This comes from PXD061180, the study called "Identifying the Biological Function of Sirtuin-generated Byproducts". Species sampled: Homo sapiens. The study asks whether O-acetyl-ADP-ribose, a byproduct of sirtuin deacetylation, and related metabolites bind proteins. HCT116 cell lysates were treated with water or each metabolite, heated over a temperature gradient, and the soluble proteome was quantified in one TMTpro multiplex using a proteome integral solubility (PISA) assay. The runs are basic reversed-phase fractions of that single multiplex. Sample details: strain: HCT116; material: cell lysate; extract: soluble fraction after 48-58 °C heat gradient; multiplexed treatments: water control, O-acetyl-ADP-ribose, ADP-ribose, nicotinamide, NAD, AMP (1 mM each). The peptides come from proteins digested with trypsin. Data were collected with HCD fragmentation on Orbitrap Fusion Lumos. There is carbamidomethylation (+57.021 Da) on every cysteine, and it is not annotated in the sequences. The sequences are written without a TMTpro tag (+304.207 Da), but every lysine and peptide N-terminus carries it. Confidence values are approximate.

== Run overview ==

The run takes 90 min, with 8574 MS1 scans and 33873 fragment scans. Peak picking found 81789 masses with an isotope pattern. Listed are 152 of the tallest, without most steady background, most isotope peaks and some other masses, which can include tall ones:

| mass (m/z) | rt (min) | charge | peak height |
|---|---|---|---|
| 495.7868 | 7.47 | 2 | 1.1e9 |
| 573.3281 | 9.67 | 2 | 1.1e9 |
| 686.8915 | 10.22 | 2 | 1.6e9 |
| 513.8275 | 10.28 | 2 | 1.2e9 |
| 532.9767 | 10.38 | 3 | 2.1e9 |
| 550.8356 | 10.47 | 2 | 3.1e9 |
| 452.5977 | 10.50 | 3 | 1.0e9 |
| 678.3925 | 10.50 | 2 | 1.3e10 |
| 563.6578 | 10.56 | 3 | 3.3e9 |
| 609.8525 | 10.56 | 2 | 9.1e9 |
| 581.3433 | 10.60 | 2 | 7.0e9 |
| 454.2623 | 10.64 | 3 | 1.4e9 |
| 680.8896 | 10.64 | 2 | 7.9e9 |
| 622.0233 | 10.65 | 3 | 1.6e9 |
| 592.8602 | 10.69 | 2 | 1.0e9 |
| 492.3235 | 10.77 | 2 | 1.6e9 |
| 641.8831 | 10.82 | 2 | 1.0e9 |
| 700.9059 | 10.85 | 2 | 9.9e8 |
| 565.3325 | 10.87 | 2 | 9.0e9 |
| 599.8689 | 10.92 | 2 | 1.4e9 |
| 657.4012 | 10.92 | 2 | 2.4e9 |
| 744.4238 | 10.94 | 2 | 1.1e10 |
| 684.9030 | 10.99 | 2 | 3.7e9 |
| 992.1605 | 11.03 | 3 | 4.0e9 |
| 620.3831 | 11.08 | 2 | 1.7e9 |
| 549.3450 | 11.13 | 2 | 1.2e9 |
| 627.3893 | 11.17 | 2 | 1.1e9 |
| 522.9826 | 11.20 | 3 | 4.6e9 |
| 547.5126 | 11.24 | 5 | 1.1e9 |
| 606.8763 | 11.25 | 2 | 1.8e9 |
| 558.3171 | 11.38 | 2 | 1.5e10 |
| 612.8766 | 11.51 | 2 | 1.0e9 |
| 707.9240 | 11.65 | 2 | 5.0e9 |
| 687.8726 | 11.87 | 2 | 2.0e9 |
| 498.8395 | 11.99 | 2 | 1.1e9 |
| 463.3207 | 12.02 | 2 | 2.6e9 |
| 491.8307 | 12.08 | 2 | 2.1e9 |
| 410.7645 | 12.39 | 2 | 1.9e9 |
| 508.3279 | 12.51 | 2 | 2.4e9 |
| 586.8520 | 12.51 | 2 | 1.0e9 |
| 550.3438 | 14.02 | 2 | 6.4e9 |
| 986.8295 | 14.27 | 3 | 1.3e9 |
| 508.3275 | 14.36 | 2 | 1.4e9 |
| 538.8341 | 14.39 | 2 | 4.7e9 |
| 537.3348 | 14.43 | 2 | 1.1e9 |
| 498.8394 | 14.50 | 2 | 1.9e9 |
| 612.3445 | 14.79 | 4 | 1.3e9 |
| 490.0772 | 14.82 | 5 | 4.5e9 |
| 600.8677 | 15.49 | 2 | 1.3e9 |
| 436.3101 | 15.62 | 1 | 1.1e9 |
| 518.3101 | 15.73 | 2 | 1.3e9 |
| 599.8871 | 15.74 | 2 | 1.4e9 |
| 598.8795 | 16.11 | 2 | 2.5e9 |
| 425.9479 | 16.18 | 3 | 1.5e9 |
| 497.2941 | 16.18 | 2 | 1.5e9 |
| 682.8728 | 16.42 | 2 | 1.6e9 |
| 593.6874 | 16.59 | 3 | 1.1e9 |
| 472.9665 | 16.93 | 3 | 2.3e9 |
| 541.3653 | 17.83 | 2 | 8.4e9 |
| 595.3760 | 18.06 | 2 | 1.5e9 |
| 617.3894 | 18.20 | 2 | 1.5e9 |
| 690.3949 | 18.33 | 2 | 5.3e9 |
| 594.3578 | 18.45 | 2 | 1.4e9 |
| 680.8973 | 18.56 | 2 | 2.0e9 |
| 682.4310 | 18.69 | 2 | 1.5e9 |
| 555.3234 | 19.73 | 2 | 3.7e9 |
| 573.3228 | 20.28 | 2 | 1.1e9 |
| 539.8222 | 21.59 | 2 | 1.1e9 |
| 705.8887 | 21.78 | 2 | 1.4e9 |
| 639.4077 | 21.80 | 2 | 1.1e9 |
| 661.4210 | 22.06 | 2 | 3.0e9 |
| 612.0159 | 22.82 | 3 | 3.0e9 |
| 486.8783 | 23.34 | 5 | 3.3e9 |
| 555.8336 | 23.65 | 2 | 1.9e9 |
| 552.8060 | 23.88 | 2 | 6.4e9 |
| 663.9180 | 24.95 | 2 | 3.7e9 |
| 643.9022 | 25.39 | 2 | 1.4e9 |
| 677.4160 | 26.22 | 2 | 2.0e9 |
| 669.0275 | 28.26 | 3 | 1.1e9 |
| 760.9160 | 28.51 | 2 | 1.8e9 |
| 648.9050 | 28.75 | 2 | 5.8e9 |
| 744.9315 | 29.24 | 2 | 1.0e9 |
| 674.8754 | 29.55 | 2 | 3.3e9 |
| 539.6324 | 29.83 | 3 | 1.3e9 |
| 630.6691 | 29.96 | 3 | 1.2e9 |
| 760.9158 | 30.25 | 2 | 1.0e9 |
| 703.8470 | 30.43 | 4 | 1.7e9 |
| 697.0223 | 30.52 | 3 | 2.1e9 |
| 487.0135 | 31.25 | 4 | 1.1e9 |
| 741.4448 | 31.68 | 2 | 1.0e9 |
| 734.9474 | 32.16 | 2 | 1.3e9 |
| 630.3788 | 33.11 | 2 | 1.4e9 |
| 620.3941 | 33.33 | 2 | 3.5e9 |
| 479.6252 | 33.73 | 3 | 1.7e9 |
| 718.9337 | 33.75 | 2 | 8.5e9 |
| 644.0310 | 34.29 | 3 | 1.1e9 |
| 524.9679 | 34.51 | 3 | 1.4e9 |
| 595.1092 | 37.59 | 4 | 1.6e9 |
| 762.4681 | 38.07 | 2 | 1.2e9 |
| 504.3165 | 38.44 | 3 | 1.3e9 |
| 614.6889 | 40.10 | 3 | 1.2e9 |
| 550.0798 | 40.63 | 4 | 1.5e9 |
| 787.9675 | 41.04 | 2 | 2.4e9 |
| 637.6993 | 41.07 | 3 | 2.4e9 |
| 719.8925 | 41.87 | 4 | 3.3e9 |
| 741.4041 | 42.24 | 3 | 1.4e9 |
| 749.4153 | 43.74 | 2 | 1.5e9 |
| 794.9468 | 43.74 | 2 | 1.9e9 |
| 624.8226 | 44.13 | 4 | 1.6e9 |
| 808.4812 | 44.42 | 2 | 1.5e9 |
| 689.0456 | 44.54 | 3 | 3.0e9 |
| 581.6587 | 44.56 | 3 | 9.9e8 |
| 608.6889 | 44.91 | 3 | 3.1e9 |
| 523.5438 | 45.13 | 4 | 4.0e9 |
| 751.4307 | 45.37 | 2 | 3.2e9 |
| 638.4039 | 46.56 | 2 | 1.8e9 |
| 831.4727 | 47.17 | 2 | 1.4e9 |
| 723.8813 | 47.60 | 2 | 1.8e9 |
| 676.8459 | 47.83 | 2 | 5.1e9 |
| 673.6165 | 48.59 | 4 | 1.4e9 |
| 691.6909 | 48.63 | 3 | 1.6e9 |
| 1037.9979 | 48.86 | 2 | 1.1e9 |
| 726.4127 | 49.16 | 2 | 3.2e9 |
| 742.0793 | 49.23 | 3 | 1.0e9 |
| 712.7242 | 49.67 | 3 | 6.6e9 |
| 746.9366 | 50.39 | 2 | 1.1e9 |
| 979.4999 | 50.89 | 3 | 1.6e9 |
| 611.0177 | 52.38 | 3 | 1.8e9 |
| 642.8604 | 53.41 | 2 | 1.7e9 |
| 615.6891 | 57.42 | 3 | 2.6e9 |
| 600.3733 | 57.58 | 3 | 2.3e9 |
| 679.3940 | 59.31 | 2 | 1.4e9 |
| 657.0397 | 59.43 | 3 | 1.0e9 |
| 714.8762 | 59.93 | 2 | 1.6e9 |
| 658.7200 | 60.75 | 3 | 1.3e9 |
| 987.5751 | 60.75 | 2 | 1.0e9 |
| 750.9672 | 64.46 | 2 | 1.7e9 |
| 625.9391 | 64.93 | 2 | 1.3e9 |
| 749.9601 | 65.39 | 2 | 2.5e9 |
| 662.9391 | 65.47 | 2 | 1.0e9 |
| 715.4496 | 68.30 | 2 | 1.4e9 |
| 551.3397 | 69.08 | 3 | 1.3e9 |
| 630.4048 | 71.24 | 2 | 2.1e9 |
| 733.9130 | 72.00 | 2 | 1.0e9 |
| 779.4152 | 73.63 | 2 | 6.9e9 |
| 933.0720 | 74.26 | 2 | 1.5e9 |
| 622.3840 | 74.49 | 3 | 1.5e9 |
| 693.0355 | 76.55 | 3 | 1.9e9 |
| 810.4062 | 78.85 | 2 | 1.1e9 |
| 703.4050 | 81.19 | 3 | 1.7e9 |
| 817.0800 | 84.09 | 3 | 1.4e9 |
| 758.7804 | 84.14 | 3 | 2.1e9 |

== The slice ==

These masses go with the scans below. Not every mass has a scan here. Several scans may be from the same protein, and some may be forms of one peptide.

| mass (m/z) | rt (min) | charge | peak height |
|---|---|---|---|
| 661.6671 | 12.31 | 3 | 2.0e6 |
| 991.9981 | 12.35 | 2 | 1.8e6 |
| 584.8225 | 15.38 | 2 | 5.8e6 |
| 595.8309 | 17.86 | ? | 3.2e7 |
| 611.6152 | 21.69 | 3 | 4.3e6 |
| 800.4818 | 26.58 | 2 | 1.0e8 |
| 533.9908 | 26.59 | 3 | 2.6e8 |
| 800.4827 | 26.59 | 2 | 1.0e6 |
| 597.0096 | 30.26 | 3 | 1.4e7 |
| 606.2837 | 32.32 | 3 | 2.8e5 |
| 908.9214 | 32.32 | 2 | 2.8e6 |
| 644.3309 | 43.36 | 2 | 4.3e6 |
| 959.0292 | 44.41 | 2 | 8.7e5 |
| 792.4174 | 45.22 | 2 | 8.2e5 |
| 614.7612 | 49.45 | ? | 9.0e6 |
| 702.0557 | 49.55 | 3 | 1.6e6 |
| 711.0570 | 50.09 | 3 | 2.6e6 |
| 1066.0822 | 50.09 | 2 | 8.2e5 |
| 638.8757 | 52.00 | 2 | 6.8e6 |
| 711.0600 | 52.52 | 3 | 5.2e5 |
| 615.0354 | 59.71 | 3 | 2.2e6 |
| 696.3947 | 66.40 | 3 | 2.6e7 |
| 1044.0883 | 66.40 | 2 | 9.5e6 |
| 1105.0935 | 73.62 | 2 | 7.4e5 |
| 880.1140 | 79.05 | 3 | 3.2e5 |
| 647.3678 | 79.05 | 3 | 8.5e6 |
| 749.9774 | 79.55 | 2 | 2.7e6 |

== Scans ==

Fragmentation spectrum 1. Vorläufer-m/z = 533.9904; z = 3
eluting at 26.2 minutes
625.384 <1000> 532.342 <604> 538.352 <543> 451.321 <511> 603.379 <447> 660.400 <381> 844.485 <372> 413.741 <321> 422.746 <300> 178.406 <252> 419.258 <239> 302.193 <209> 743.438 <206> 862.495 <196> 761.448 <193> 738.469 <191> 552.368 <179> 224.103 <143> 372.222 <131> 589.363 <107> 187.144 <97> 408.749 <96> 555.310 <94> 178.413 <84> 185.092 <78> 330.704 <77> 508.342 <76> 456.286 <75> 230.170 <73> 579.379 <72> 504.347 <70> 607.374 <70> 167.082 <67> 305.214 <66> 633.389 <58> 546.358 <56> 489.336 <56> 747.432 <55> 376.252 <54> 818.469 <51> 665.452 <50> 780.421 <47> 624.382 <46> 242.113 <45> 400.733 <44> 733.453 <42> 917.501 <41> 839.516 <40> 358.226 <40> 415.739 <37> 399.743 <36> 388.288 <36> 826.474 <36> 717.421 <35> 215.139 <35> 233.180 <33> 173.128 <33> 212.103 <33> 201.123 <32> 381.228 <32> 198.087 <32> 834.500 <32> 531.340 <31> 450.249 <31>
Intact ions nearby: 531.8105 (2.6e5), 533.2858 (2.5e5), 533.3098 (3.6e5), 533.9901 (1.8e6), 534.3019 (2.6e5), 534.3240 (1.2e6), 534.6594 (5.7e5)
Interpreted peaks: 451.321 is y1 +K, 538.352 is y2 +S, 625.384 is y3 +S, 738.469 is y4 +L, 839.516 is y5 +T, 419.258 is b1 +N, 532.342 is b2 +I, 603.379 is b3 +A, 660.400 is b4 +G, 761.448 is b5 +T, 862.495 is b6 +T, 607.374 is y3-H2O, 743.438 is b5-H2O, 844.485 is b6-H2O, 504.347 is a2, 733.453 is a5, 834.500 is a6, 173.128 is internal LS-CO, 187.144 is internal TL-CO, 201.123 is internal LS, 215.139 is internal TL, 305.214 is intact tag
Suggested sequence: NIAGTTLSSK
Posterior probability: 0.99
Close rivals: none in contention
From: T-complex protein 1 subunit beta (CCT2, P78371)

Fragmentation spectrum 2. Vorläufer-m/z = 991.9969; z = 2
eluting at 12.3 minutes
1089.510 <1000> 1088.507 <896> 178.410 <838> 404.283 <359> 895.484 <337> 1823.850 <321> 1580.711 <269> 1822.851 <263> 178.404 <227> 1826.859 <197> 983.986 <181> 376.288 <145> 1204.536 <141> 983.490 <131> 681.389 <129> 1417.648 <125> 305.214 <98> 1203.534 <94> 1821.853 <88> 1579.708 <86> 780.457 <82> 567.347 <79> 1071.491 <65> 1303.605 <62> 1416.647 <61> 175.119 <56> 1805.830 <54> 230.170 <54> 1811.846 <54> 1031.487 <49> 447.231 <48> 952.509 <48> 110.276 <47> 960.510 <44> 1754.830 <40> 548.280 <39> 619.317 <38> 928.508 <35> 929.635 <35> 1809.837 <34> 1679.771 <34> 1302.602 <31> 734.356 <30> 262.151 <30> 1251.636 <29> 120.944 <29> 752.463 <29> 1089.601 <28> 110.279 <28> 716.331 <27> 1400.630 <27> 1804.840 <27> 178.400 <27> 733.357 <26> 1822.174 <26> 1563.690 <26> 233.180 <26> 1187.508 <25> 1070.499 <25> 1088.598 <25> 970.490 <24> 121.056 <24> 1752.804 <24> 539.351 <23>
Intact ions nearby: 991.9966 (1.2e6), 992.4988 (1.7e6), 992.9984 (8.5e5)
Interpreted peaks: 175.119 is y1 +R, 262.151 is y2 +S, 447.231 is y4 +GQ, 548.280 is y5 +T, 619.317 is y6 +A, 733.357 is y7 +N, 1031.487 is y10 +PSN, 1088.507 is y11 +G, 1203.534 is y12 +D, 1302.602 is y13 +V, 1416.647 is y14 +N, 1579.708 is y15 +Y, 404.283 is b1 +V, 567.347 is b2 +Y, 681.389 is b3 +N, 780.457 is b4 +V, 895.484 is b5 +D, 952.509 is b6 +G, 716.331 is y7-NH3, 1070.499 is y11-H2O, 1071.491 is y11-NH3, 376.288 is a1, 539.351 is a2, 752.463 is a4, 983.490 is p-NH3 2+, 305.214 is intact tag, 983.986 is p-NH3 2+ isotope, 1089.510 is y11 isotope
Suggested sequence: VYNVDGPSNNATGQSR
Posterior probability: 0.99
Close rivals: none in contention
From: Vang-like protein 1 (VANGL1, Q8TAA9)

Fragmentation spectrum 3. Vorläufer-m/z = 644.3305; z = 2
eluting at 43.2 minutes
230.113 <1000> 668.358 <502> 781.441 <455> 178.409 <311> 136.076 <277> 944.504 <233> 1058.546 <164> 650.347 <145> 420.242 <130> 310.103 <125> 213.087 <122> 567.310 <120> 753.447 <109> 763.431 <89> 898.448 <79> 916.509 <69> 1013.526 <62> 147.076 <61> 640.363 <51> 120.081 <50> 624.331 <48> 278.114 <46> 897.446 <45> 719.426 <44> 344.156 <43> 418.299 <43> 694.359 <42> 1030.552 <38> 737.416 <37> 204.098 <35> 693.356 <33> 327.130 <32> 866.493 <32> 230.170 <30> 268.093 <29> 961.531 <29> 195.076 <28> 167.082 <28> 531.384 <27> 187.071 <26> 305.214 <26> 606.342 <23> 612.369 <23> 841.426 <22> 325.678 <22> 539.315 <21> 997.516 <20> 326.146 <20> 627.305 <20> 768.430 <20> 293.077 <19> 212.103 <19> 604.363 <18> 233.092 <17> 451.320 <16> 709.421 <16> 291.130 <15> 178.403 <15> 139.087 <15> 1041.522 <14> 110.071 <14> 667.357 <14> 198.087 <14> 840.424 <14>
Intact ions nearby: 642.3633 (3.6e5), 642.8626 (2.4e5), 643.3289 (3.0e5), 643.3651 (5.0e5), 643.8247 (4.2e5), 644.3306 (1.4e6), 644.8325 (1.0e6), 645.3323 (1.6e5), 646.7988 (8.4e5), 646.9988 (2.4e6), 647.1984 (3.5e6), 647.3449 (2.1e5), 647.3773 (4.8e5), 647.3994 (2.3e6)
Interpreted peaks: 230.113 is y2 +PN, 344.156 is y3 +N, 420.242 is b1 +D, 567.310 is b2 +F, 668.358 is b3 +T, 781.441 is b4 +I, 944.504 is b5 +Y, 1058.546 is b6 +N, 212.103 is y2-H2O, 213.087 is y2-NH3, 326.146 is y3-H2O, 327.130 is y3-NH3, 650.347 is b3-H2O, 763.431 is b4-H2O, 1041.522 is b6-NH3, 539.315 is a2, 640.363 is a3, 753.447 is a4, 916.509 is a5, 1030.552 is a6, 278.114 is internal YN, 120.081 is immonium F, 136.076 is immonium Y, 305.214 is intact tag
Suggested sequence: DFTIYNPN
Posterior probability: 0.99
Close rivals: none in contention
From: Vang-like protein 1 (VANGL1, Q8TAA9)

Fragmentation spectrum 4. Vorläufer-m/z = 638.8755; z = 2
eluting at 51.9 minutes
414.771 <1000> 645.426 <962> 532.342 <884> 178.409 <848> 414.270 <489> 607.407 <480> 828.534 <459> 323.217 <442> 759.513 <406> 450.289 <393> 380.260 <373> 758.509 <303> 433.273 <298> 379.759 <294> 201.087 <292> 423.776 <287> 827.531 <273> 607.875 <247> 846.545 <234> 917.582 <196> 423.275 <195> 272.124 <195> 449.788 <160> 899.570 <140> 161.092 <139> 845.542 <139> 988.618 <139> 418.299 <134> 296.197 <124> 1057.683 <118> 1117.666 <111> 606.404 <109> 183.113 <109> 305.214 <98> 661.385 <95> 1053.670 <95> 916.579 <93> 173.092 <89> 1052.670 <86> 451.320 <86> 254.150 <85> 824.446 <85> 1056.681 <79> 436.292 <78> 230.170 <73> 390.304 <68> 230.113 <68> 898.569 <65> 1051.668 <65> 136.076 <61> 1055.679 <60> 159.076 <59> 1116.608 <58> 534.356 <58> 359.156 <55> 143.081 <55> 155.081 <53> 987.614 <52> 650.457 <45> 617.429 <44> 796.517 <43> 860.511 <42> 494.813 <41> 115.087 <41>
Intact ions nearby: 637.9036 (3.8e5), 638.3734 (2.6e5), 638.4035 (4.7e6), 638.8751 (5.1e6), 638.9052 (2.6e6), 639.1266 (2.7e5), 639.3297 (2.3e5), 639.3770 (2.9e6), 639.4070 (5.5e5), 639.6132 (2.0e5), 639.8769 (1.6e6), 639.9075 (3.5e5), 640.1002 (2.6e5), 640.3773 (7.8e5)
Interpreted peaks: 161.092 is y2 +AA, 433.273 is b1 +Q, 532.342 is b2 +V, 645.426 is b3 +L, 758.509 is b4 +L, 845.542 is b5 +S, 916.579 is b6 +A, 987.614 is b7 +A, 143.081 is y2-H2O, 272.124 is y3-H2O, 827.531 is b5-H2O, 898.569 is b6-H2O, 617.429 is a3, 230.113 is internal SAA, 359.156 is internal SAAE, 305.214 is intact tag
Suggested sequence: QVLLSAAEAA
Posterior probability: 0.99
Close rivals: none in contention
From: T-complex protein 1 subunit beta (CCT2, P78371)

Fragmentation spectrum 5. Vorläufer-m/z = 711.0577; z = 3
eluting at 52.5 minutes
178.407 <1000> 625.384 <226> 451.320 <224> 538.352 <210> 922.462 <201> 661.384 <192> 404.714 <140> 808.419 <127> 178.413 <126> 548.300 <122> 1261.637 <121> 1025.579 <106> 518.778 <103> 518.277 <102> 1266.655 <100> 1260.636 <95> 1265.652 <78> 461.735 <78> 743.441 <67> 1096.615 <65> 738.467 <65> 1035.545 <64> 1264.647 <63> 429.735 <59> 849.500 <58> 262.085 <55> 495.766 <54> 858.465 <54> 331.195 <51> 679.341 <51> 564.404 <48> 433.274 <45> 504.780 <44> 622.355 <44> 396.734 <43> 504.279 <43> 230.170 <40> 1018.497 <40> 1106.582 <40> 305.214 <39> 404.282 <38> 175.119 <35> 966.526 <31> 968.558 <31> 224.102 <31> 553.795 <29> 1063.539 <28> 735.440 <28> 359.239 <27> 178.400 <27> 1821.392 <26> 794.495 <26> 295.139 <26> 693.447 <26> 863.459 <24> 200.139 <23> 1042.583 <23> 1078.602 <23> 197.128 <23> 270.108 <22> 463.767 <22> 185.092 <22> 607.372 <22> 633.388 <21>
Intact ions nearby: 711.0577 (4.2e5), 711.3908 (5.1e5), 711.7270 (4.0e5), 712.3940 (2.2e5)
Relative to scan 1, this peptide measures about 531.20 Da heavier. Shared peaks include scan 1's y1, y2, y3 and y4.
Interpreted peaks: 451.320 is y1 +K, 538.352 is y2 +S, 625.384 is y3 +S, 738.467 is y4 +L, 968.558 is y6 +TT[+27.9949], 1025.579 is y7 +G, 1096.615 is y8 +A, 433.274 is b1 +Q, 548.300 is b2 +D, 661.384 is b3 +L, 808.419 is b4 +M[+15.9949], 922.462 is b5 +N, 1035.545 is b6 +I, 1106.582 is b7 +A, 1264.647 is b9 +GT, 607.372 is y3-H2O, 849.500 is y5-H2O, 504.780 is y7-NH3 2+, 1078.602 is y8-H2O, 858.465 is b5-CH4SO, 1042.583 is b7-CH4SO, 633.388 is a3, 305.214 is intact tag, 1265.652 is b9 isotope, 1266.655 is b9 2nd isotope
Suggested sequence: QDLM[+15.9949]NIAGTT[+27.9949]LSSK
Posterior probability: 0.85
Close rivals: QDLM[+15.9949]NIAGT[+27.9949]TLSSK (0.05)
Localization is not certain.
From: T-complex protein 1 subunit beta (CCT2, P78371)

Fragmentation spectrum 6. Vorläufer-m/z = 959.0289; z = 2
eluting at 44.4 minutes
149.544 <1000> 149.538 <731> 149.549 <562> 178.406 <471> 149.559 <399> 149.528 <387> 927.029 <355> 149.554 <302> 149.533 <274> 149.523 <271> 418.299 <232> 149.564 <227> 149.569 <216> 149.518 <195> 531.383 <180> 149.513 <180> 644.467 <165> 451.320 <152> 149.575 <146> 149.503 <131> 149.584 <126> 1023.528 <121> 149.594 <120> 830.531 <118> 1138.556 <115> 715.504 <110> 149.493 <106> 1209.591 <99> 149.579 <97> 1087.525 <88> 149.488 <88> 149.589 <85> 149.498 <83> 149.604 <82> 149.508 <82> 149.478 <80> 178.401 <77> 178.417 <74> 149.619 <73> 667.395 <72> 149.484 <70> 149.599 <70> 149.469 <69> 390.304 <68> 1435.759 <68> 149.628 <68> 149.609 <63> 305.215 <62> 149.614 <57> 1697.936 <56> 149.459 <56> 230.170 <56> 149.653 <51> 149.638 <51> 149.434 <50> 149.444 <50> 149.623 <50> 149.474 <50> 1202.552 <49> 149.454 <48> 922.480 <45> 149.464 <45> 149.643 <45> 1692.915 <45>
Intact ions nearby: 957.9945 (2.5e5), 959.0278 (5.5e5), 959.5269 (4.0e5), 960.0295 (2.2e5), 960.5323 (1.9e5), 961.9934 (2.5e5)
Interpreted peaks: 451.320 is y1 +K, 667.395 is y3 +TD, 1087.525 is y7, 1202.552 is y8 +N[+0.9840], 418.299 is b1 +I, 531.383 is b2 +L, 644.467 is b3 +I, 715.504 is b4 +A, 830.531 is b5 +N[+0.9840], 922.480 is y6-CH4SO, 1023.528 is y7-CH4SO, 1138.556 is y8-CH4SO, 1209.591 is y9-CH4SO, 1435.759 is y11-CH4SO, 390.304 is a1, 927.029 is p-CH4SO 2+, 305.215 is intact tag
Suggested sequence: ILIAN[+0.9840]TGM[+15.9949]DTDK
Posterior probability: 0.85
Close rivals: another sequence or form (0.15)
From: T-complex protein 1 subunit beta (CCT2, P78371)

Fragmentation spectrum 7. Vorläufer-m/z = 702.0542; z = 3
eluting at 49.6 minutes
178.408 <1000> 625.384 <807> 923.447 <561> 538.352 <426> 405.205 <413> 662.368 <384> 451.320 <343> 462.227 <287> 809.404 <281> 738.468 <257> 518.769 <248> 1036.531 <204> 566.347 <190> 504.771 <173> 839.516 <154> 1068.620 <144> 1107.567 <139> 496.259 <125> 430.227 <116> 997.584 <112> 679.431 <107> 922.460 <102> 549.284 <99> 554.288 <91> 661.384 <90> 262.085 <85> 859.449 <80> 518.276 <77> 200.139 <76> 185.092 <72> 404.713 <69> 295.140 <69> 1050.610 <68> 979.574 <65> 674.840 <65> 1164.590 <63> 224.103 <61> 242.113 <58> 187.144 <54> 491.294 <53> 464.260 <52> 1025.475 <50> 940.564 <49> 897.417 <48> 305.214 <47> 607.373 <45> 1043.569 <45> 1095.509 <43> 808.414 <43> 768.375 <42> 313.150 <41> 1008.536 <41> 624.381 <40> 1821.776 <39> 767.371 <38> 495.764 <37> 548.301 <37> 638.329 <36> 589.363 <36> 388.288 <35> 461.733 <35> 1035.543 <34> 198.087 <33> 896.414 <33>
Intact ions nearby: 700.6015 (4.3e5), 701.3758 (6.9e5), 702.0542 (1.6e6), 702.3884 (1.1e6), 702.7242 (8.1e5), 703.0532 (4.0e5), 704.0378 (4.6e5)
Relative to scan 5, this peptide measures about 27.01 Da lighter. The peaks in common include that scan's y1, y2, y3 and y4.
Interpreted peaks: 451.320 is y1 +K, 538.352 is y2 +S, 625.384 is y3 +S, 738.468 is y4 +L, 839.516 is y5 +T, 940.564 is y6 +T, 997.584 is y7 +G, 1068.620 is y8 +A, 549.284 is b2 +Q[+0.9840]D, 662.368 is b3 +L, 809.404 is b4 +M[+15.9949], 923.447 is b5 +N, 1036.531 is b6 +I, 1107.567 is b7 +A, 1164.590 is b8 +G, 607.373 is y3-H2O, 979.574 is y7-H2O, 1050.610 is y8-H2O, 859.449 is b5-CH4SO, 1043.569 is b7-CH4SO, 1008.536 is a6, 262.085 is internal M[+15.9949]N, 305.214 is intact tag
Suggested sequence: Q[+0.9840]DLM[+15.9949]NIAGTTLSSK
Posterior probability: 0.95
Close rivals: none in contention
From: T-complex protein 1 subunit beta (CCT2, P78371)

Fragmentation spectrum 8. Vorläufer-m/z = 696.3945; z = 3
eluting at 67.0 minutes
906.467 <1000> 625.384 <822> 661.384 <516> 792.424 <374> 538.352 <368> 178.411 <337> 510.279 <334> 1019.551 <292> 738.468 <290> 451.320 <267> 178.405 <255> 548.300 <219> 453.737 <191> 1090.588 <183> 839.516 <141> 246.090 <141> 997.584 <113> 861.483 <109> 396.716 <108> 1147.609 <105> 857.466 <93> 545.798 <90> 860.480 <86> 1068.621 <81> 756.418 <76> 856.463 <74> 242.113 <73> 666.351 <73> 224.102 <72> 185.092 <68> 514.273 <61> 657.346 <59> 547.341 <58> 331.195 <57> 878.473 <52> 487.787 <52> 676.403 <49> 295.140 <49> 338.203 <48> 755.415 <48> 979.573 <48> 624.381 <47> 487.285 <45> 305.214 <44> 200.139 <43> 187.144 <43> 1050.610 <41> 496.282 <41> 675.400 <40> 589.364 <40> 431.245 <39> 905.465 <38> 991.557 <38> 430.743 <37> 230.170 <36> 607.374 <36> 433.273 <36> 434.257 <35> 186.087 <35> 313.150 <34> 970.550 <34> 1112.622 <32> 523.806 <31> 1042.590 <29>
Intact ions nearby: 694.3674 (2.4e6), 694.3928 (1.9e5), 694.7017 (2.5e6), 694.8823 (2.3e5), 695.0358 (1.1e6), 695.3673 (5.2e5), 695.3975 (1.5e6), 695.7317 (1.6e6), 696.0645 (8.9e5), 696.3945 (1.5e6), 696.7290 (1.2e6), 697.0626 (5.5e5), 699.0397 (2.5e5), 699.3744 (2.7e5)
Compared with scan 1, this peptide measures about 487.21 Da heavier. Shared peaks include scan 1's y1, y2, y3, y4 and y5. Moved by the same mass: scan 1's b1 to 906.467 (b5 here), b2 to 1019.551 (b6 here), b3 to 1090.588 (b7 here), b4 to 1147.609 (b8 here).
Interpreted peaks: 451.320 is y1 +K, 538.352 is y2 +S, 625.384 is y3 +S, 738.468 is y4 +L, 839.516 is y5 +T, 997.584 is y7 +GT, 1068.621 is y8 +A, 433.273 is b1 +Q, 548.300 is b2 +D, 661.384 is b3 +L, 792.424 is b4 +M, 906.467 is b5 +N, 1019.551 is b6 +I, 1090.588 is b7 +A, 1147.609 is b8 +G, 607.374 is y3-H2O, 979.573 is y7-H2O, 1050.610 is y8-H2O, 878.473 is a5, 991.557 is a6, 246.090 is internal MN, 305.214 is intact tag
Suggested sequence: QDLMNIAGTTLSSK
Posterior probability: 0.99
Close rivals: none in contention
From: T-complex protein 1 subunit beta (CCT2, P78371)

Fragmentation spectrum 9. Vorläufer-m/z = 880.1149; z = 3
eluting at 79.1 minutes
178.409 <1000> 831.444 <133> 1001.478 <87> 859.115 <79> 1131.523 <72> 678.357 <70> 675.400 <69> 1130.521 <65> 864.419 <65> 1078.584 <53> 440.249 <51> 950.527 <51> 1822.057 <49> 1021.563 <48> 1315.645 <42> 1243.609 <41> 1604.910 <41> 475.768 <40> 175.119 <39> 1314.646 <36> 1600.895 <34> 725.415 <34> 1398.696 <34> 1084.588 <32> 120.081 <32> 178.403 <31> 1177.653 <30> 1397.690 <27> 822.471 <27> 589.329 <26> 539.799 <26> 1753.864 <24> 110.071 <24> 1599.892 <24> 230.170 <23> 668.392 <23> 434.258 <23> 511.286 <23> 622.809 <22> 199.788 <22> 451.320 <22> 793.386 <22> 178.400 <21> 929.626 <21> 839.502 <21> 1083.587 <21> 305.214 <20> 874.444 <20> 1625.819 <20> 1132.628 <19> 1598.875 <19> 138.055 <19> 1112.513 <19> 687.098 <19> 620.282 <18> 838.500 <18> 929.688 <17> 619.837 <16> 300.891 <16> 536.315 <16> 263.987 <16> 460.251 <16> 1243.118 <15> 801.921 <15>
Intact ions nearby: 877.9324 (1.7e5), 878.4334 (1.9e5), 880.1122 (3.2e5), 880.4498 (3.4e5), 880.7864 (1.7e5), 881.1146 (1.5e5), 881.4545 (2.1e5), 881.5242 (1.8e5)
Interpreted peaks: 175.119 is y1 +R, 460.251 is y4 +GVE, 678.357 is y6 +FA, 793.386 is y7 +D, 864.419 is y8 +A, 1001.478 is y9 +H, 1130.521 is y10 +E, 1243.609 is y11 +I, 1314.646 is y12 +A, 434.258 is b1 +E, 675.400 is b3 +QL, 822.471 is b4 +F, 950.527 is b6 +GA, 1021.563 is b7 +A, 1078.584 is b8 +G, 1177.653 is b9 +V, 1112.513 is y10-H2O, 1397.690 is y13-CH4SO, 874.444 is p-NH3 3+, 110.071 is immonium H, 120.081 is immonium F, 305.214 is intact tag, 1131.523 is y10 isotope, 1315.645 is y12 isotope, 1398.696 is y13-CH4SO isotope
Suggested sequence: EQLFGAAGVM[+15.9949]AIEHADFAGVER
Posterior probability: 0.99
Close rivals: none in contention
From: T-complex protein 1 subunit beta (CCT2, P78371)

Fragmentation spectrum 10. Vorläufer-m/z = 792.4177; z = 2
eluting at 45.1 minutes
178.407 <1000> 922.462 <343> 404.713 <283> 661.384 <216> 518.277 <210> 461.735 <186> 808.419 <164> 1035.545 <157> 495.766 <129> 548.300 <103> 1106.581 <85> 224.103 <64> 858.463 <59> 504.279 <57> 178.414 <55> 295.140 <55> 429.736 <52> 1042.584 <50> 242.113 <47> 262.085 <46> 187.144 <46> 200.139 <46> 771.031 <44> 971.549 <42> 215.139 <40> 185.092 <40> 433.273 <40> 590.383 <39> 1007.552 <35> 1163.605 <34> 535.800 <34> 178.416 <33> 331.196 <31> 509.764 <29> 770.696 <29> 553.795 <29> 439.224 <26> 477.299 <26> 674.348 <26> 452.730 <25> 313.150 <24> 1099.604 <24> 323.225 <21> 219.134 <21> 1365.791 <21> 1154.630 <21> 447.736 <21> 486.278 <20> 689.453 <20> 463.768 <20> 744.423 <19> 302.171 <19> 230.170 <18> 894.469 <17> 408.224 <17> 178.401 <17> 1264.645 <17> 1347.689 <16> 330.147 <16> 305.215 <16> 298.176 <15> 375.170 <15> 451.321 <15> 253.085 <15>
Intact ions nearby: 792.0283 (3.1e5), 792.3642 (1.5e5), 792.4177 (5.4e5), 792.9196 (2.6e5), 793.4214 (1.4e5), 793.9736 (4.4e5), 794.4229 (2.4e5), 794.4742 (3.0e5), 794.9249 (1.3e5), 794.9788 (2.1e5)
Compared with scan 8, this peptide measures about 503.34 Da lighter. The peaks in common include that scan's b1, b2 and b3.
Interpreted peaks: 219.134 is y2 +LS, 433.273 is b1 +Q, 548.300 is b2 +D, 661.384 is b3 +L, 808.419 is b4 +M[+15.9949], 922.462 is b5 +N, 1035.545 is b6 +I, 1106.581 is b7 +A, 1163.605 is b8 +G, 1264.645 is b9 +T, 302.171 is y3-H2O, 744.423 is b4-CH4SO, 858.463 is b5-CH4SO, 971.549 is b6-CH4SO, 1042.584 is b7-CH4SO, 1099.604 is b8-CH4SO, 1347.689 is b10-H2O, 894.469 is a5, 1007.552 is a6, 375.170 is internal LM[+15.9949]N, 305.215 is intact tag
Suggested sequence: QDLM[+15.9949]NIAGTTLS
Posterior probability: 0.99
Close rivals: none in contention
From: T-complex protein 1 subunit beta (CCT2, P78371)

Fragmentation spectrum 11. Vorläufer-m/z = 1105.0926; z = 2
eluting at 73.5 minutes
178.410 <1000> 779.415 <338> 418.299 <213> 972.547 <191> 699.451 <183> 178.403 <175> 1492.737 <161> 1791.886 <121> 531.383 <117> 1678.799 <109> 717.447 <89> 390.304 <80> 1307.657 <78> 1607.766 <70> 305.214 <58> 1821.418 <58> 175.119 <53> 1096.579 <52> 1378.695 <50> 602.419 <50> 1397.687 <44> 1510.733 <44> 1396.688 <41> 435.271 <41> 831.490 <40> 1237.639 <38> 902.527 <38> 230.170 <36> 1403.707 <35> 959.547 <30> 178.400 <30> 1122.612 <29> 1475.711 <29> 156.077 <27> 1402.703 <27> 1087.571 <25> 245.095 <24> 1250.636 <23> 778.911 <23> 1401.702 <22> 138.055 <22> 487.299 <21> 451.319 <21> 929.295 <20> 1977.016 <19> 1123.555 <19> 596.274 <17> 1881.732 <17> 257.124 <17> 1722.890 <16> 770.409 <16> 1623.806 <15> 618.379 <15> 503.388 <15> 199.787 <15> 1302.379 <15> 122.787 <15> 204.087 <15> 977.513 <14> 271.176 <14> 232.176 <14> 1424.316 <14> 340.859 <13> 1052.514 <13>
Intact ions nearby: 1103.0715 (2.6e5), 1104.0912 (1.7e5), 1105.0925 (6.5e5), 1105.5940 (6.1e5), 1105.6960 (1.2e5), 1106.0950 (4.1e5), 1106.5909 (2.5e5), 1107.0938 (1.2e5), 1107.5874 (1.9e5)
Interpreted peaks: 175.119 is y1 +R, 487.299 is y4 +AQL, 699.451 is y6 +LV, 972.547 is y9 +SAD, 1087.571 is y10 +D, 1250.636 is y11 +Y, 1307.657 is y12 +G, 1378.695 is y13 +A, 1492.737 is y14 +N, 1607.766 is y15 +D, 1678.799 is y16 +A, 1791.886 is y17 +I, 418.299 is b1 +I, 531.383 is b2 +I, 602.419 is b3 +A, 717.447 is b4 +D, 831.490 is b5 +N, 902.527 is b6 +A, 959.547 is b7 +G, 1122.612 is b8 +Y, 1237.639 is b9 +D, 1510.733 is b12 +SAD, 1623.806 is b13 +L, 1722.890 is b14 +V, 271.176 is y2-NH3, 1475.711 is y14-NH3, 390.304 is a1, 503.388 is a2, 1096.579 is p-NH3 2+, 305.214 is intact tag
Suggested sequence: IIADNAGYDSADLVAQLR
Posterior probability: 0.99
Close rivals: none in contention
From: T-complex protein 1 subunit beta (CCT2, P78371)

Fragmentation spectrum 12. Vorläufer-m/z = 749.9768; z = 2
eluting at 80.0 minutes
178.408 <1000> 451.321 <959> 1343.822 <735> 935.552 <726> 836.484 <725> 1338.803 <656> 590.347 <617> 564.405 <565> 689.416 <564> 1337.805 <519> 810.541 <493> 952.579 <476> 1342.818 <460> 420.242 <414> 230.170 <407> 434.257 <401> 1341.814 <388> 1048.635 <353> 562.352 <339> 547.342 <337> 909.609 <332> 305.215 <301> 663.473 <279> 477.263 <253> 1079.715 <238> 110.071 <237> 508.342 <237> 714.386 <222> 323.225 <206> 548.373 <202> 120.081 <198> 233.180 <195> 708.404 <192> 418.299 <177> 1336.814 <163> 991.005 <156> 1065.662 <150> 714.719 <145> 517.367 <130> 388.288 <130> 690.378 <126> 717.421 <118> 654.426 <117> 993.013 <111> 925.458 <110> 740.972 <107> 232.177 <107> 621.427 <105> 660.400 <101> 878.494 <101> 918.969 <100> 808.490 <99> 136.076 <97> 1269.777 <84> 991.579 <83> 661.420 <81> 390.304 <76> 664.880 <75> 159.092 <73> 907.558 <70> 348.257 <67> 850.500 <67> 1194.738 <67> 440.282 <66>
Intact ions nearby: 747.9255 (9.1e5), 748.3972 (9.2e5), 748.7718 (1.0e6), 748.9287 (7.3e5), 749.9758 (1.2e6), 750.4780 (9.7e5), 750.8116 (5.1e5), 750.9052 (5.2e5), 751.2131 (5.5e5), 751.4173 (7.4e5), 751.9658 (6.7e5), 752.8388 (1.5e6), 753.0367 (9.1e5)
Interpreted peaks: 451.321 is y1 +K, 564.405 is y2 +L, 663.473 is y3 +V, 810.541 is y4 +F, 909.609 is y5 +V, 1079.715 is y7 +GI, 420.242 is b1 +D, 477.263 is b2 +G, 590.347 is b3 +I, 689.416 is b4 +V, 836.484 is b5 +F, 935.552 is b6 +V, 1048.635 is b7 +L, 562.352 is a3, 661.420 is a4, 808.490 is a5, 907.558 is a6, 740.972 is p-H2O 2+, 120.081 is immonium F, 305.215 is intact tag
Suggested sequence: DGIVFVLK
Posterior probability: 0.99
Close rivals: none in contention
From: Vang-like protein 1 (VANGL1, Q8TAA9)

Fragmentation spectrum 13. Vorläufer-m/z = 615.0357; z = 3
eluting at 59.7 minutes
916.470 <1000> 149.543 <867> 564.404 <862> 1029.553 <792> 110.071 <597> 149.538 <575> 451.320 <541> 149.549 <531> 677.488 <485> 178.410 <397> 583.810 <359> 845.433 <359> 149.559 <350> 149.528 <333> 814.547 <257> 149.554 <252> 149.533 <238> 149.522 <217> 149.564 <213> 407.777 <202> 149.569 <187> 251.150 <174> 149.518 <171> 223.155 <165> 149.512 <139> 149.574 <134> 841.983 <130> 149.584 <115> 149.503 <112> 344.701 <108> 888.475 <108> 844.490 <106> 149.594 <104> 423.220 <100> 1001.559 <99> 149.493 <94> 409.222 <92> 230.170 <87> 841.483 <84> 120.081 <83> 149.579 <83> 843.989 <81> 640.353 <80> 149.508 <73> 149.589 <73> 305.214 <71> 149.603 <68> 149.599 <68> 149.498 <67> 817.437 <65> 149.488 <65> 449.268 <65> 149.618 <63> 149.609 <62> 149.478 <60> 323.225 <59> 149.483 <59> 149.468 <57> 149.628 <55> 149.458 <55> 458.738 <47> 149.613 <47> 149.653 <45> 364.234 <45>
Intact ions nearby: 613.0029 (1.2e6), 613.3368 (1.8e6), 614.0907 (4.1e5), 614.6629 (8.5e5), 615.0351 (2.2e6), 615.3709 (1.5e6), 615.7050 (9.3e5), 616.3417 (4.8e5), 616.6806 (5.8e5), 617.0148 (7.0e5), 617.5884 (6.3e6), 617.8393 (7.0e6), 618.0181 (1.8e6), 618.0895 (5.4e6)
Interpreted peaks: 451.320 is y1 +K, 564.404 is y2 +I, 677.488 is y3 +I, 814.547 is y4 +H, 407.777 is y4 2+, 449.268 is b2 +GS, 845.433 is b6, 916.470 is b7 +A, 1029.553 is b8 +I, 583.810 is b9 2+ +H, 640.353 is b10 2+ +I, 817.437 is a6, 888.475 is a7, 1001.559 is a8, 223.155 is internal IH-CO, 251.150 is internal IH, 364.234 is internal IHI, 110.071 is immonium H, 305.214 is intact tag
Suggested sequence: GSGN[-17.0265]LEAIHIIK
Posterior probability: 0.70
Close rivals: another sequence or form (0.30)
From: T-complex protein 1 subunit beta (CCT2, P78371), if the peptide is right

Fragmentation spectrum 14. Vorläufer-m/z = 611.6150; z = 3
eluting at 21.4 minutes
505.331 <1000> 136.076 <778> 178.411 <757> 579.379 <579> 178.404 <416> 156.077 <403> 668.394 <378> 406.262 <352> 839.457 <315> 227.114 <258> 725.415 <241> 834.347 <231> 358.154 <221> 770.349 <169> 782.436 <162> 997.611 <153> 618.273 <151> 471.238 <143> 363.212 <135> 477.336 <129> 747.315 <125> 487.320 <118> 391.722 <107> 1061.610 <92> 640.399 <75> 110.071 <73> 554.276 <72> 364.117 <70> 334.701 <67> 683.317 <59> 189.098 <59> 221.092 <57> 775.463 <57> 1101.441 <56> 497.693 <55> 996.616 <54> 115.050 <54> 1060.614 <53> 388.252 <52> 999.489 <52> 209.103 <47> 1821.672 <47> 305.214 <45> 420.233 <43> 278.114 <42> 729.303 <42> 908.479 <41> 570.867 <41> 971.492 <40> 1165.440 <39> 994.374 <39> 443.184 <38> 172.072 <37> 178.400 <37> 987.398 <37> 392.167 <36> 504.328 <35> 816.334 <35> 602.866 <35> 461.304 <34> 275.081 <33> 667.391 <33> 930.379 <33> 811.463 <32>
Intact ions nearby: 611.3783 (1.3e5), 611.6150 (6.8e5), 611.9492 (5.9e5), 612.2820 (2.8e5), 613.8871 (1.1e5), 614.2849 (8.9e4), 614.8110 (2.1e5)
Interpreted peaks: 156.077 is y1 +H, 227.114 is y2 +A, 358.154 is y3 +M, 471.238 is y4 +L, 618.273 is y5 +M[+15.9949], 747.315 is y6 +E, 834.347 is y7 +S, 994.374 is y8 +C, 497.693 is y8 2+, 1165.440 is y11 +GGG, 406.262 is b1 +T, 505.331 is b2 +V, 668.394 is b3 +Y, 725.415 is b4 +G, 782.436 is b5 +G, 839.457 is b6 +G, 999.489 is b7 +C, 209.103 is y2-H2O, 554.276 is y5-CH4SO, 683.317 is y6-CH4SO, 729.303 is y6-H2O, 770.349 is y7-CH4SO, 816.334 is y7-H2O, 930.379 is y8-CH4SO, 987.398 is y9-CH4SO, 1101.441 is y11-CH4SO, 487.320 is b2-H2O, 477.336 is a2, 640.399 is a3, 811.463 is a6, 971.492 is a7, 115.050 is internal GG, 172.072 is internal GGG, 221.092 is internal YG, 275.081 is internal GGC, 278.114 is internal YGG, 364.117 is internal SEM[+15.9949], 392.167 is internal M[+15.9949]LM, 110.071 is immonium H, 136.076 is immonium Y, 305.214 is intact tag
Suggested sequence: TVYGGGCSEM[+15.9949]LMAH
Posterior probability: 0.99
Close rivals: none in contention
From: T-complex protein 1 subunit beta (CCT2, P78371)

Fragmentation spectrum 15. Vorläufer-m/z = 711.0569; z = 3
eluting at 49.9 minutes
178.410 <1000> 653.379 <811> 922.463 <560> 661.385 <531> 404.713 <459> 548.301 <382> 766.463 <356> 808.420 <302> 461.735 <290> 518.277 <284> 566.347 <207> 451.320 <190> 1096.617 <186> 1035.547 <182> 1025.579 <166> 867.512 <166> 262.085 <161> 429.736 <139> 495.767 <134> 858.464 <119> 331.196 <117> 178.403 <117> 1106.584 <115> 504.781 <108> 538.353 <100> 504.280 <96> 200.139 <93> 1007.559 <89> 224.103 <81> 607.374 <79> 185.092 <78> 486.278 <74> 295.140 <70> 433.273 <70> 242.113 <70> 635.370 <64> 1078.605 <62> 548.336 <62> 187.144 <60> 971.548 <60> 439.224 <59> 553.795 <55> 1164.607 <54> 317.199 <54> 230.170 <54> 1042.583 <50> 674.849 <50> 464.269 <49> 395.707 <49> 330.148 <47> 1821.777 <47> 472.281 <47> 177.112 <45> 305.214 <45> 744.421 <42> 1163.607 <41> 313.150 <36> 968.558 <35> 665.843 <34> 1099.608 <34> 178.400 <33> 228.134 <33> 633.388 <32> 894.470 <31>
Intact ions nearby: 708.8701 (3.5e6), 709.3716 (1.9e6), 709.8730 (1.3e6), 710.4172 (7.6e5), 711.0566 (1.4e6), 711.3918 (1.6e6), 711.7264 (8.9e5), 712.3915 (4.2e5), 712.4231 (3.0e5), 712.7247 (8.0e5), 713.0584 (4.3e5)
The same precursor as scan 5, but 3 min earlier. A modification may sit on another residue here, which would move the fragments between the two sites. The peaks in common include scan 5's b4, b5, b6, b7, y1, y6, y7 and y8.
Interpreted peaks: 451.320 is y1 +K, 566.347 is y2 +S[+27.9949], 653.379 is y3 +S, 766.463 is y4 +L, 867.512 is y5 +T, 968.558 is y6 +T, 1025.579 is y7 +G, 1096.617 is y8 +A, 433.273 is b1 +Q, 548.301 is b2 +D, 661.385 is b3 +L, 808.420 is b4 +M[+15.9949], 922.463 is b5 +N, 1035.547 is b6 +I, 1106.584 is b7 +A, 1163.607 is b8 +G, 548.336 is y2-H2O, 635.370 is y3-H2O, 504.781 is y7-NH3 2+, 1078.605 is y8-H2O, 744.421 is b4-CH4SO, 858.464 is b5-CH4SO, 971.548 is b6-CH4SO, 1042.583 is b7-CH4SO, 1099.608 is b8-CH4SO, 633.388 is a3, 894.470 is a5, 200.139 is internal NI-CO, 228.134 is internal NI, 262.085 is internal M[+15.9949]N, 305.214 is intact tag, 1164.607 is b8 isotope
Suggested sequence: QDLM[+15.9949]NIAGTTLSS[+27.9949]K
Posterior probability: 0.85
Close rivals: another sequence or form (0.15)
From: T-complex protein 1 subunit beta (CCT2, P78371)

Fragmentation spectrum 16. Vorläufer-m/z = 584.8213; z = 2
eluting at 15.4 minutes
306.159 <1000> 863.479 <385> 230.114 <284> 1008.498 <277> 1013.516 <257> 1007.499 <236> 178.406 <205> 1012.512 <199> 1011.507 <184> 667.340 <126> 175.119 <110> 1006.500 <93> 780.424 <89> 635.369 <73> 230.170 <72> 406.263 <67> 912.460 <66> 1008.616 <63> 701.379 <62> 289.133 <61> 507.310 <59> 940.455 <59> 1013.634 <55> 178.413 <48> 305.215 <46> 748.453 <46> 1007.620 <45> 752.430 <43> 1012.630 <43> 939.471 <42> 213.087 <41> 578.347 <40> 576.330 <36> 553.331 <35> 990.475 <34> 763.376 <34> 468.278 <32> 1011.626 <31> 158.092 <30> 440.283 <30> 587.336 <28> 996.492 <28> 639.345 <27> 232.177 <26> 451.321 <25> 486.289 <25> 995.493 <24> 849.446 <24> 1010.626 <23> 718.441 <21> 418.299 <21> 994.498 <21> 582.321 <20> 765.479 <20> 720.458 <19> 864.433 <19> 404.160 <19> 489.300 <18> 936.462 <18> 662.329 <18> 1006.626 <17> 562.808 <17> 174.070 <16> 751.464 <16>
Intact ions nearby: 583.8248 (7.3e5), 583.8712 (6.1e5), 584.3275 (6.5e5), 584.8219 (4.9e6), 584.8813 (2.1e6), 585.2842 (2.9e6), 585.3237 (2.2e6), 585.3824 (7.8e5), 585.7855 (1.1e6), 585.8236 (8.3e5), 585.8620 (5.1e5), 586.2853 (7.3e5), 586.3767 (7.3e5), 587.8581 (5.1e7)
Interpreted peaks: 175.119 is y1 +R, 306.159 is y2 +M, 662.329 is y6, 763.376 is y7 +T, 406.263 is b1 +T, 507.310 is b2 +T, 578.347 is b3 +A, 635.369 is b4 +G, 748.453 is b5 +L, 863.479 is b6 +D, 158.092 is y1-NH3, 289.133 is y2-NH3, 404.160 is y3-NH3, 489.300 is b2-H2O, 720.458 is a5, 230.114 is internal TAG, 305.215 is intact tag
Suggested sequence: TTAGLDMR
Posterior probability: 0.99
Close rivals: none in contention
From: T-complex protein 1 subunit beta (CCT2, P78371)

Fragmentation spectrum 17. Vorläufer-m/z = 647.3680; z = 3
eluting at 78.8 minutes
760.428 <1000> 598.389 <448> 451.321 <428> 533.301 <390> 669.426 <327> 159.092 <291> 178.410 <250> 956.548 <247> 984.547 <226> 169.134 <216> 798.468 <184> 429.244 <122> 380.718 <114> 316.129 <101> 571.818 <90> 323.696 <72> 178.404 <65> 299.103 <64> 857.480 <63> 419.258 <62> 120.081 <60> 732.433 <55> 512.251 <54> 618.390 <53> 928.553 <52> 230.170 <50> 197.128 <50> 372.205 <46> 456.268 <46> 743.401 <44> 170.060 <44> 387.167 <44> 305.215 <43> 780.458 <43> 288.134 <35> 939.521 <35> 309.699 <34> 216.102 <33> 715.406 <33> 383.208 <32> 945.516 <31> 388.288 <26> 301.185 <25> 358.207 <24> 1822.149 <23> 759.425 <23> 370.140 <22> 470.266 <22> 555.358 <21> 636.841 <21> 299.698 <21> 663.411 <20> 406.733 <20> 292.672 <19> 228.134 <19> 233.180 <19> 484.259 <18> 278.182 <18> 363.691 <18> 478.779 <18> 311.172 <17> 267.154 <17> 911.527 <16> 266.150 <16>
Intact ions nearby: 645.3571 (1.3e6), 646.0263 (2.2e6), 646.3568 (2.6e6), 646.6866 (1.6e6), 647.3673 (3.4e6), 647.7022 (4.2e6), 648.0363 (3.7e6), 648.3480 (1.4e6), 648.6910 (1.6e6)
Interpreted peaks: 451.321 is y1 +K, 598.389 is y2 +F, 299.698 is y2 2+, 669.426 is y3 +A, 798.468 is y4 +E, 984.547 is y5 +W, 419.258 is b1 +N, 533.301 is b2 +N, 760.428 is b4 +LN, 857.480 is b5 +P, 956.548 is b6 +V, 780.458 is y4-H2O, 484.259 is y5-NH3 2+, 743.401 is b4-NH3, 939.521 is b6-NH3, 618.390 is a3, 732.433 is a4, 928.553 is a6, 169.134 is internal PV-CO, 197.128 is internal PV, 228.134 is internal NL, 288.134 is internal WE-CO, 311.172 is internal NPV, 316.129 is internal WE, 383.208 is internal PVW, 387.167 is internal WEA, 512.251 is internal PVWE, 120.081 is immonium F, 159.092 is immonium W, 305.215 is intact tag
Suggested sequence: NNLNPVWEAFK
Posterior probability: 0.99
Close rivals: none in contention
From: Copine-7 (CPNE7, Q9UBL6)

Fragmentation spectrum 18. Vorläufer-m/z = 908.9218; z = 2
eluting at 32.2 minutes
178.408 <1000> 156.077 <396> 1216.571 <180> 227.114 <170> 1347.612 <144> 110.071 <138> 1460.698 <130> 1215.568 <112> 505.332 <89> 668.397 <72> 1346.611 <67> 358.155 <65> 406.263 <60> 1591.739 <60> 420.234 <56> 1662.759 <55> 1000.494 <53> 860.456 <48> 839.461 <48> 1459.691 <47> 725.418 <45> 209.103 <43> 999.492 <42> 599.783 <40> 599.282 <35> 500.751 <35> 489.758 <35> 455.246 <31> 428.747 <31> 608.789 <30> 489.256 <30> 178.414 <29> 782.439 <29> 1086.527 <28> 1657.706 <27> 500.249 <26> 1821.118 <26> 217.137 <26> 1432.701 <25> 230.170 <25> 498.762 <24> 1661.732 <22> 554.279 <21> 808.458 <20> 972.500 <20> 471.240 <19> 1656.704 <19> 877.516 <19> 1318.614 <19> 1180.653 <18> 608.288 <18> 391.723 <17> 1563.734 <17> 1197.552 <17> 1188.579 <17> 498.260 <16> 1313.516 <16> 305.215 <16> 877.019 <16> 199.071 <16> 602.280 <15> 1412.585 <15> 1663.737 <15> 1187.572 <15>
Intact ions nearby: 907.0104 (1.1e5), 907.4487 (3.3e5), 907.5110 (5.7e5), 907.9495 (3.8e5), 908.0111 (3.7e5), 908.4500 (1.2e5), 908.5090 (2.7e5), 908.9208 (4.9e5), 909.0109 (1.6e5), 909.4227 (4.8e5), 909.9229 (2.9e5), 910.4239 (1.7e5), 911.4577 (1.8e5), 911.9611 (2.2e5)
Relative to scan 14, this peptide measures about 15.99 Da lighter. Recurring here: scan 14's b4, b5, b6, b7, y1, y2, y3 and y4. Moved by the same mass: scan 14's y5 to 602.280.
Interpreted peaks: 156.077 is y1 +H, 227.114 is y2 +A, 358.155 is y3 +M, 471.240 is y4 +L, 602.280 is y5 +M, 406.263 is b1 +T, 505.332 is b2 +V, 668.397 is b3 +Y, 725.418 is b4 +G, 782.439 is b5 +G, 839.461 is b6 +G, 999.492 is b7 +C, 1086.527 is b8 +S, 1215.568 is b9 +E, 1346.611 is b10 +M, 1459.691 is b11 +L, 209.103 is y2-H2O, 1197.552 is b9-H2O, 1187.572 is a9, 1318.614 is a10, 110.071 is immonium H, 305.215 is intact tag, 1188.579 is a9 isotope
Suggested sequence: TVYGGGCSEMLMAH
Posterior probability: 0.99
Close rivals: none in contention
From: T-complex protein 1 subunit beta (CCT2, P78371)

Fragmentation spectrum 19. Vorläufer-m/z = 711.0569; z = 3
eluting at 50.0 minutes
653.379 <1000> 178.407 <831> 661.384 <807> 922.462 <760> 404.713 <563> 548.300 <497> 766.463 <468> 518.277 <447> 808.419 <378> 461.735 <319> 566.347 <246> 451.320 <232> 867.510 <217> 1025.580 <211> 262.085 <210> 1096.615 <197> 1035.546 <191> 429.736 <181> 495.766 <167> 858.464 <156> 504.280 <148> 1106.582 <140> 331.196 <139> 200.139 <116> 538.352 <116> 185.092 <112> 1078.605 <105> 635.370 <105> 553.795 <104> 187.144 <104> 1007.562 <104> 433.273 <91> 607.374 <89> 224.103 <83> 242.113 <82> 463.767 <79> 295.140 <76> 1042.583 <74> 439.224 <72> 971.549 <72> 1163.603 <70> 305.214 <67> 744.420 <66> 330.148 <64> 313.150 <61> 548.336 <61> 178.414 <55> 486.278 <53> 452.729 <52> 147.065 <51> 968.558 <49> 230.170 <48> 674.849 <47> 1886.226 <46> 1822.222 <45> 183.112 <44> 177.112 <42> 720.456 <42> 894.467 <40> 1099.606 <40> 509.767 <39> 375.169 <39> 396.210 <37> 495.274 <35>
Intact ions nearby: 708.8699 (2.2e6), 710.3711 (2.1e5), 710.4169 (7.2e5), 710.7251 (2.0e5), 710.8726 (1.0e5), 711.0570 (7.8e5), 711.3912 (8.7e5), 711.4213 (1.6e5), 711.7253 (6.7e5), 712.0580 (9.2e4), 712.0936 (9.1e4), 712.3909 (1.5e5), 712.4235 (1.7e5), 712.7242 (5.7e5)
The same precursor as scan 15 and at about the same time. Recurring here: that scan's y1, y2, y3, y4, y5, y6, y7 and y8.
Interpreted peaks: 451.320 is y1 +K, 566.347 is y2 +S[+27.9949], 653.379 is y3 +S, 766.463 is y4 +L, 867.510 is y5 +T, 968.558 is y6 +T, 1025.580 is y7 +G, 1096.615 is y8 +A, 433.273 is b1 +Q, 548.300 is b2 +D, 661.384 is b3 +L, 808.419 is b4 +M[+15.9949], 922.462 is b5 +N, 1035.546 is b6 +I, 1106.582 is b7 +A, 1163.603 is b8 +G, 548.336 is y2-H2O, 635.370 is y3-H2O, 1007.562 is y7-H2O, 1078.605 is y8-H2O, 744.420 is b4-CH4SO, 858.464 is b5-CH4SO, 971.549 is b6-CH4SO, 1042.583 is b7-CH4SO, 1099.606 is b8-CH4SO, 894.467 is a5, 262.085 is internal M[+15.9949]N, 375.169 is internal LM[+15.9949]N, 305.214 is intact tag
Suggested sequence: QDLM[+15.9949]NIAGTTLSS[+27.9949]K
Posterior probability: 0.85
Close rivals: another sequence or form (0.15)
From: T-complex protein 1 subunit beta (CCT2, P78371)

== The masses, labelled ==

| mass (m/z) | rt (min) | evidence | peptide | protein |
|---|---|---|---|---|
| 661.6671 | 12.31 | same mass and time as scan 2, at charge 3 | VYNVDGPSNNATGQSR | VANGL1 |
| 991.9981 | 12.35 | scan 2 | VYNVDGPSNNATGQSR | VANGL1 |
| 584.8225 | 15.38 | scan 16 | TTAGLDMR | CCT2 |
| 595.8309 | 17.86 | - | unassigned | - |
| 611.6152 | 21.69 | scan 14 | TVYGGGCSEM[+15.9949]LMAH | CCT2 |
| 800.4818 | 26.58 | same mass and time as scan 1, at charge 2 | NIAGTTLSSK | CCT2 |
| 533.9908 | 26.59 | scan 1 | NIAGTTLSSK | CCT2 |
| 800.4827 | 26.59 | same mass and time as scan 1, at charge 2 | NIAGTTLSSK | CCT2 |
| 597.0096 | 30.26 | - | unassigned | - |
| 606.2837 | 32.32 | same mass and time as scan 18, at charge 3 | TVYGGGCSEMLMAH | CCT2 |
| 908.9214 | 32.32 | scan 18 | TVYGGGCSEMLMAH | CCT2 |
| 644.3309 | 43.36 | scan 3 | DFTIYNPN | VANGL1 |
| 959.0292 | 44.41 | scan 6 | ILIAN[+0.9840]TGM[+15.9949]DTDK | CCT2 |
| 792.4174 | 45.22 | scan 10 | QDLM[+15.9949]NIAGTTLS | CCT2 |
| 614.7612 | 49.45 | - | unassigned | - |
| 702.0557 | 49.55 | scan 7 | Q[+0.9840]DLM[+15.9949]NIAGTTLSSK | CCT2 |
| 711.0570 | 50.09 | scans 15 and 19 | QDLM[+15.9949]NIAGTTLSS[+27.9949]K | CCT2 |
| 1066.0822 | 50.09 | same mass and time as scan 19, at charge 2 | QDLM[+15.9949]NIAGTTLSS[+27.9949]K | CCT2 |
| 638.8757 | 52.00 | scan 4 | QVLLSAAEAA | CCT2 |
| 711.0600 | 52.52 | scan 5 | QDLM[+15.9949]NIAGTT[+27.9949]LSSK (site uncertain) | CCT2 |
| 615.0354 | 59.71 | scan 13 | GSGN[-17.0265]LEAIHIIK (uncertain) | CCT2, if the peptide is right |
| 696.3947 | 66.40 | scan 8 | QDLMNIAGTTLSSK | CCT2 |
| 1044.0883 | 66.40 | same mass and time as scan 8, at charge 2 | QDLMNIAGTTLSSK | CCT2 |
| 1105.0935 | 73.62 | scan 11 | IIADNAGYDSADLVAQLR | CCT2 |
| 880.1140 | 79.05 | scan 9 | EQLFGAAGVM[+15.9949]AIEHADFAGVER | CCT2 |
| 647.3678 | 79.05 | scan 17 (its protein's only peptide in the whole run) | NNLNPVWEAFK | CPNE7 (rests on one peptide) |
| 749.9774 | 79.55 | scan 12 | DGIVFVLK | VANGL1 |

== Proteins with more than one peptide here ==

- Scans 1, 4, 5, 6, 7, 8, 9, 10, 11, 14, 15, 16, 18 and 19: 9 peptides of T-complex protein 1 subunit beta (CCT2, P78371). These scans cover residues 157-170, 237-248, 301-322, 406-419, 449-466, 474-481 and 502-511 of its 535 residues. Scan 13 may belong here too.
- Scans 2, 3 and 12: 3 peptides of Vang-like protein 1 (VANGL1, Q8TAA9). These scans cover residues 286-293, 311-326 and 477-484 of its 524 residues.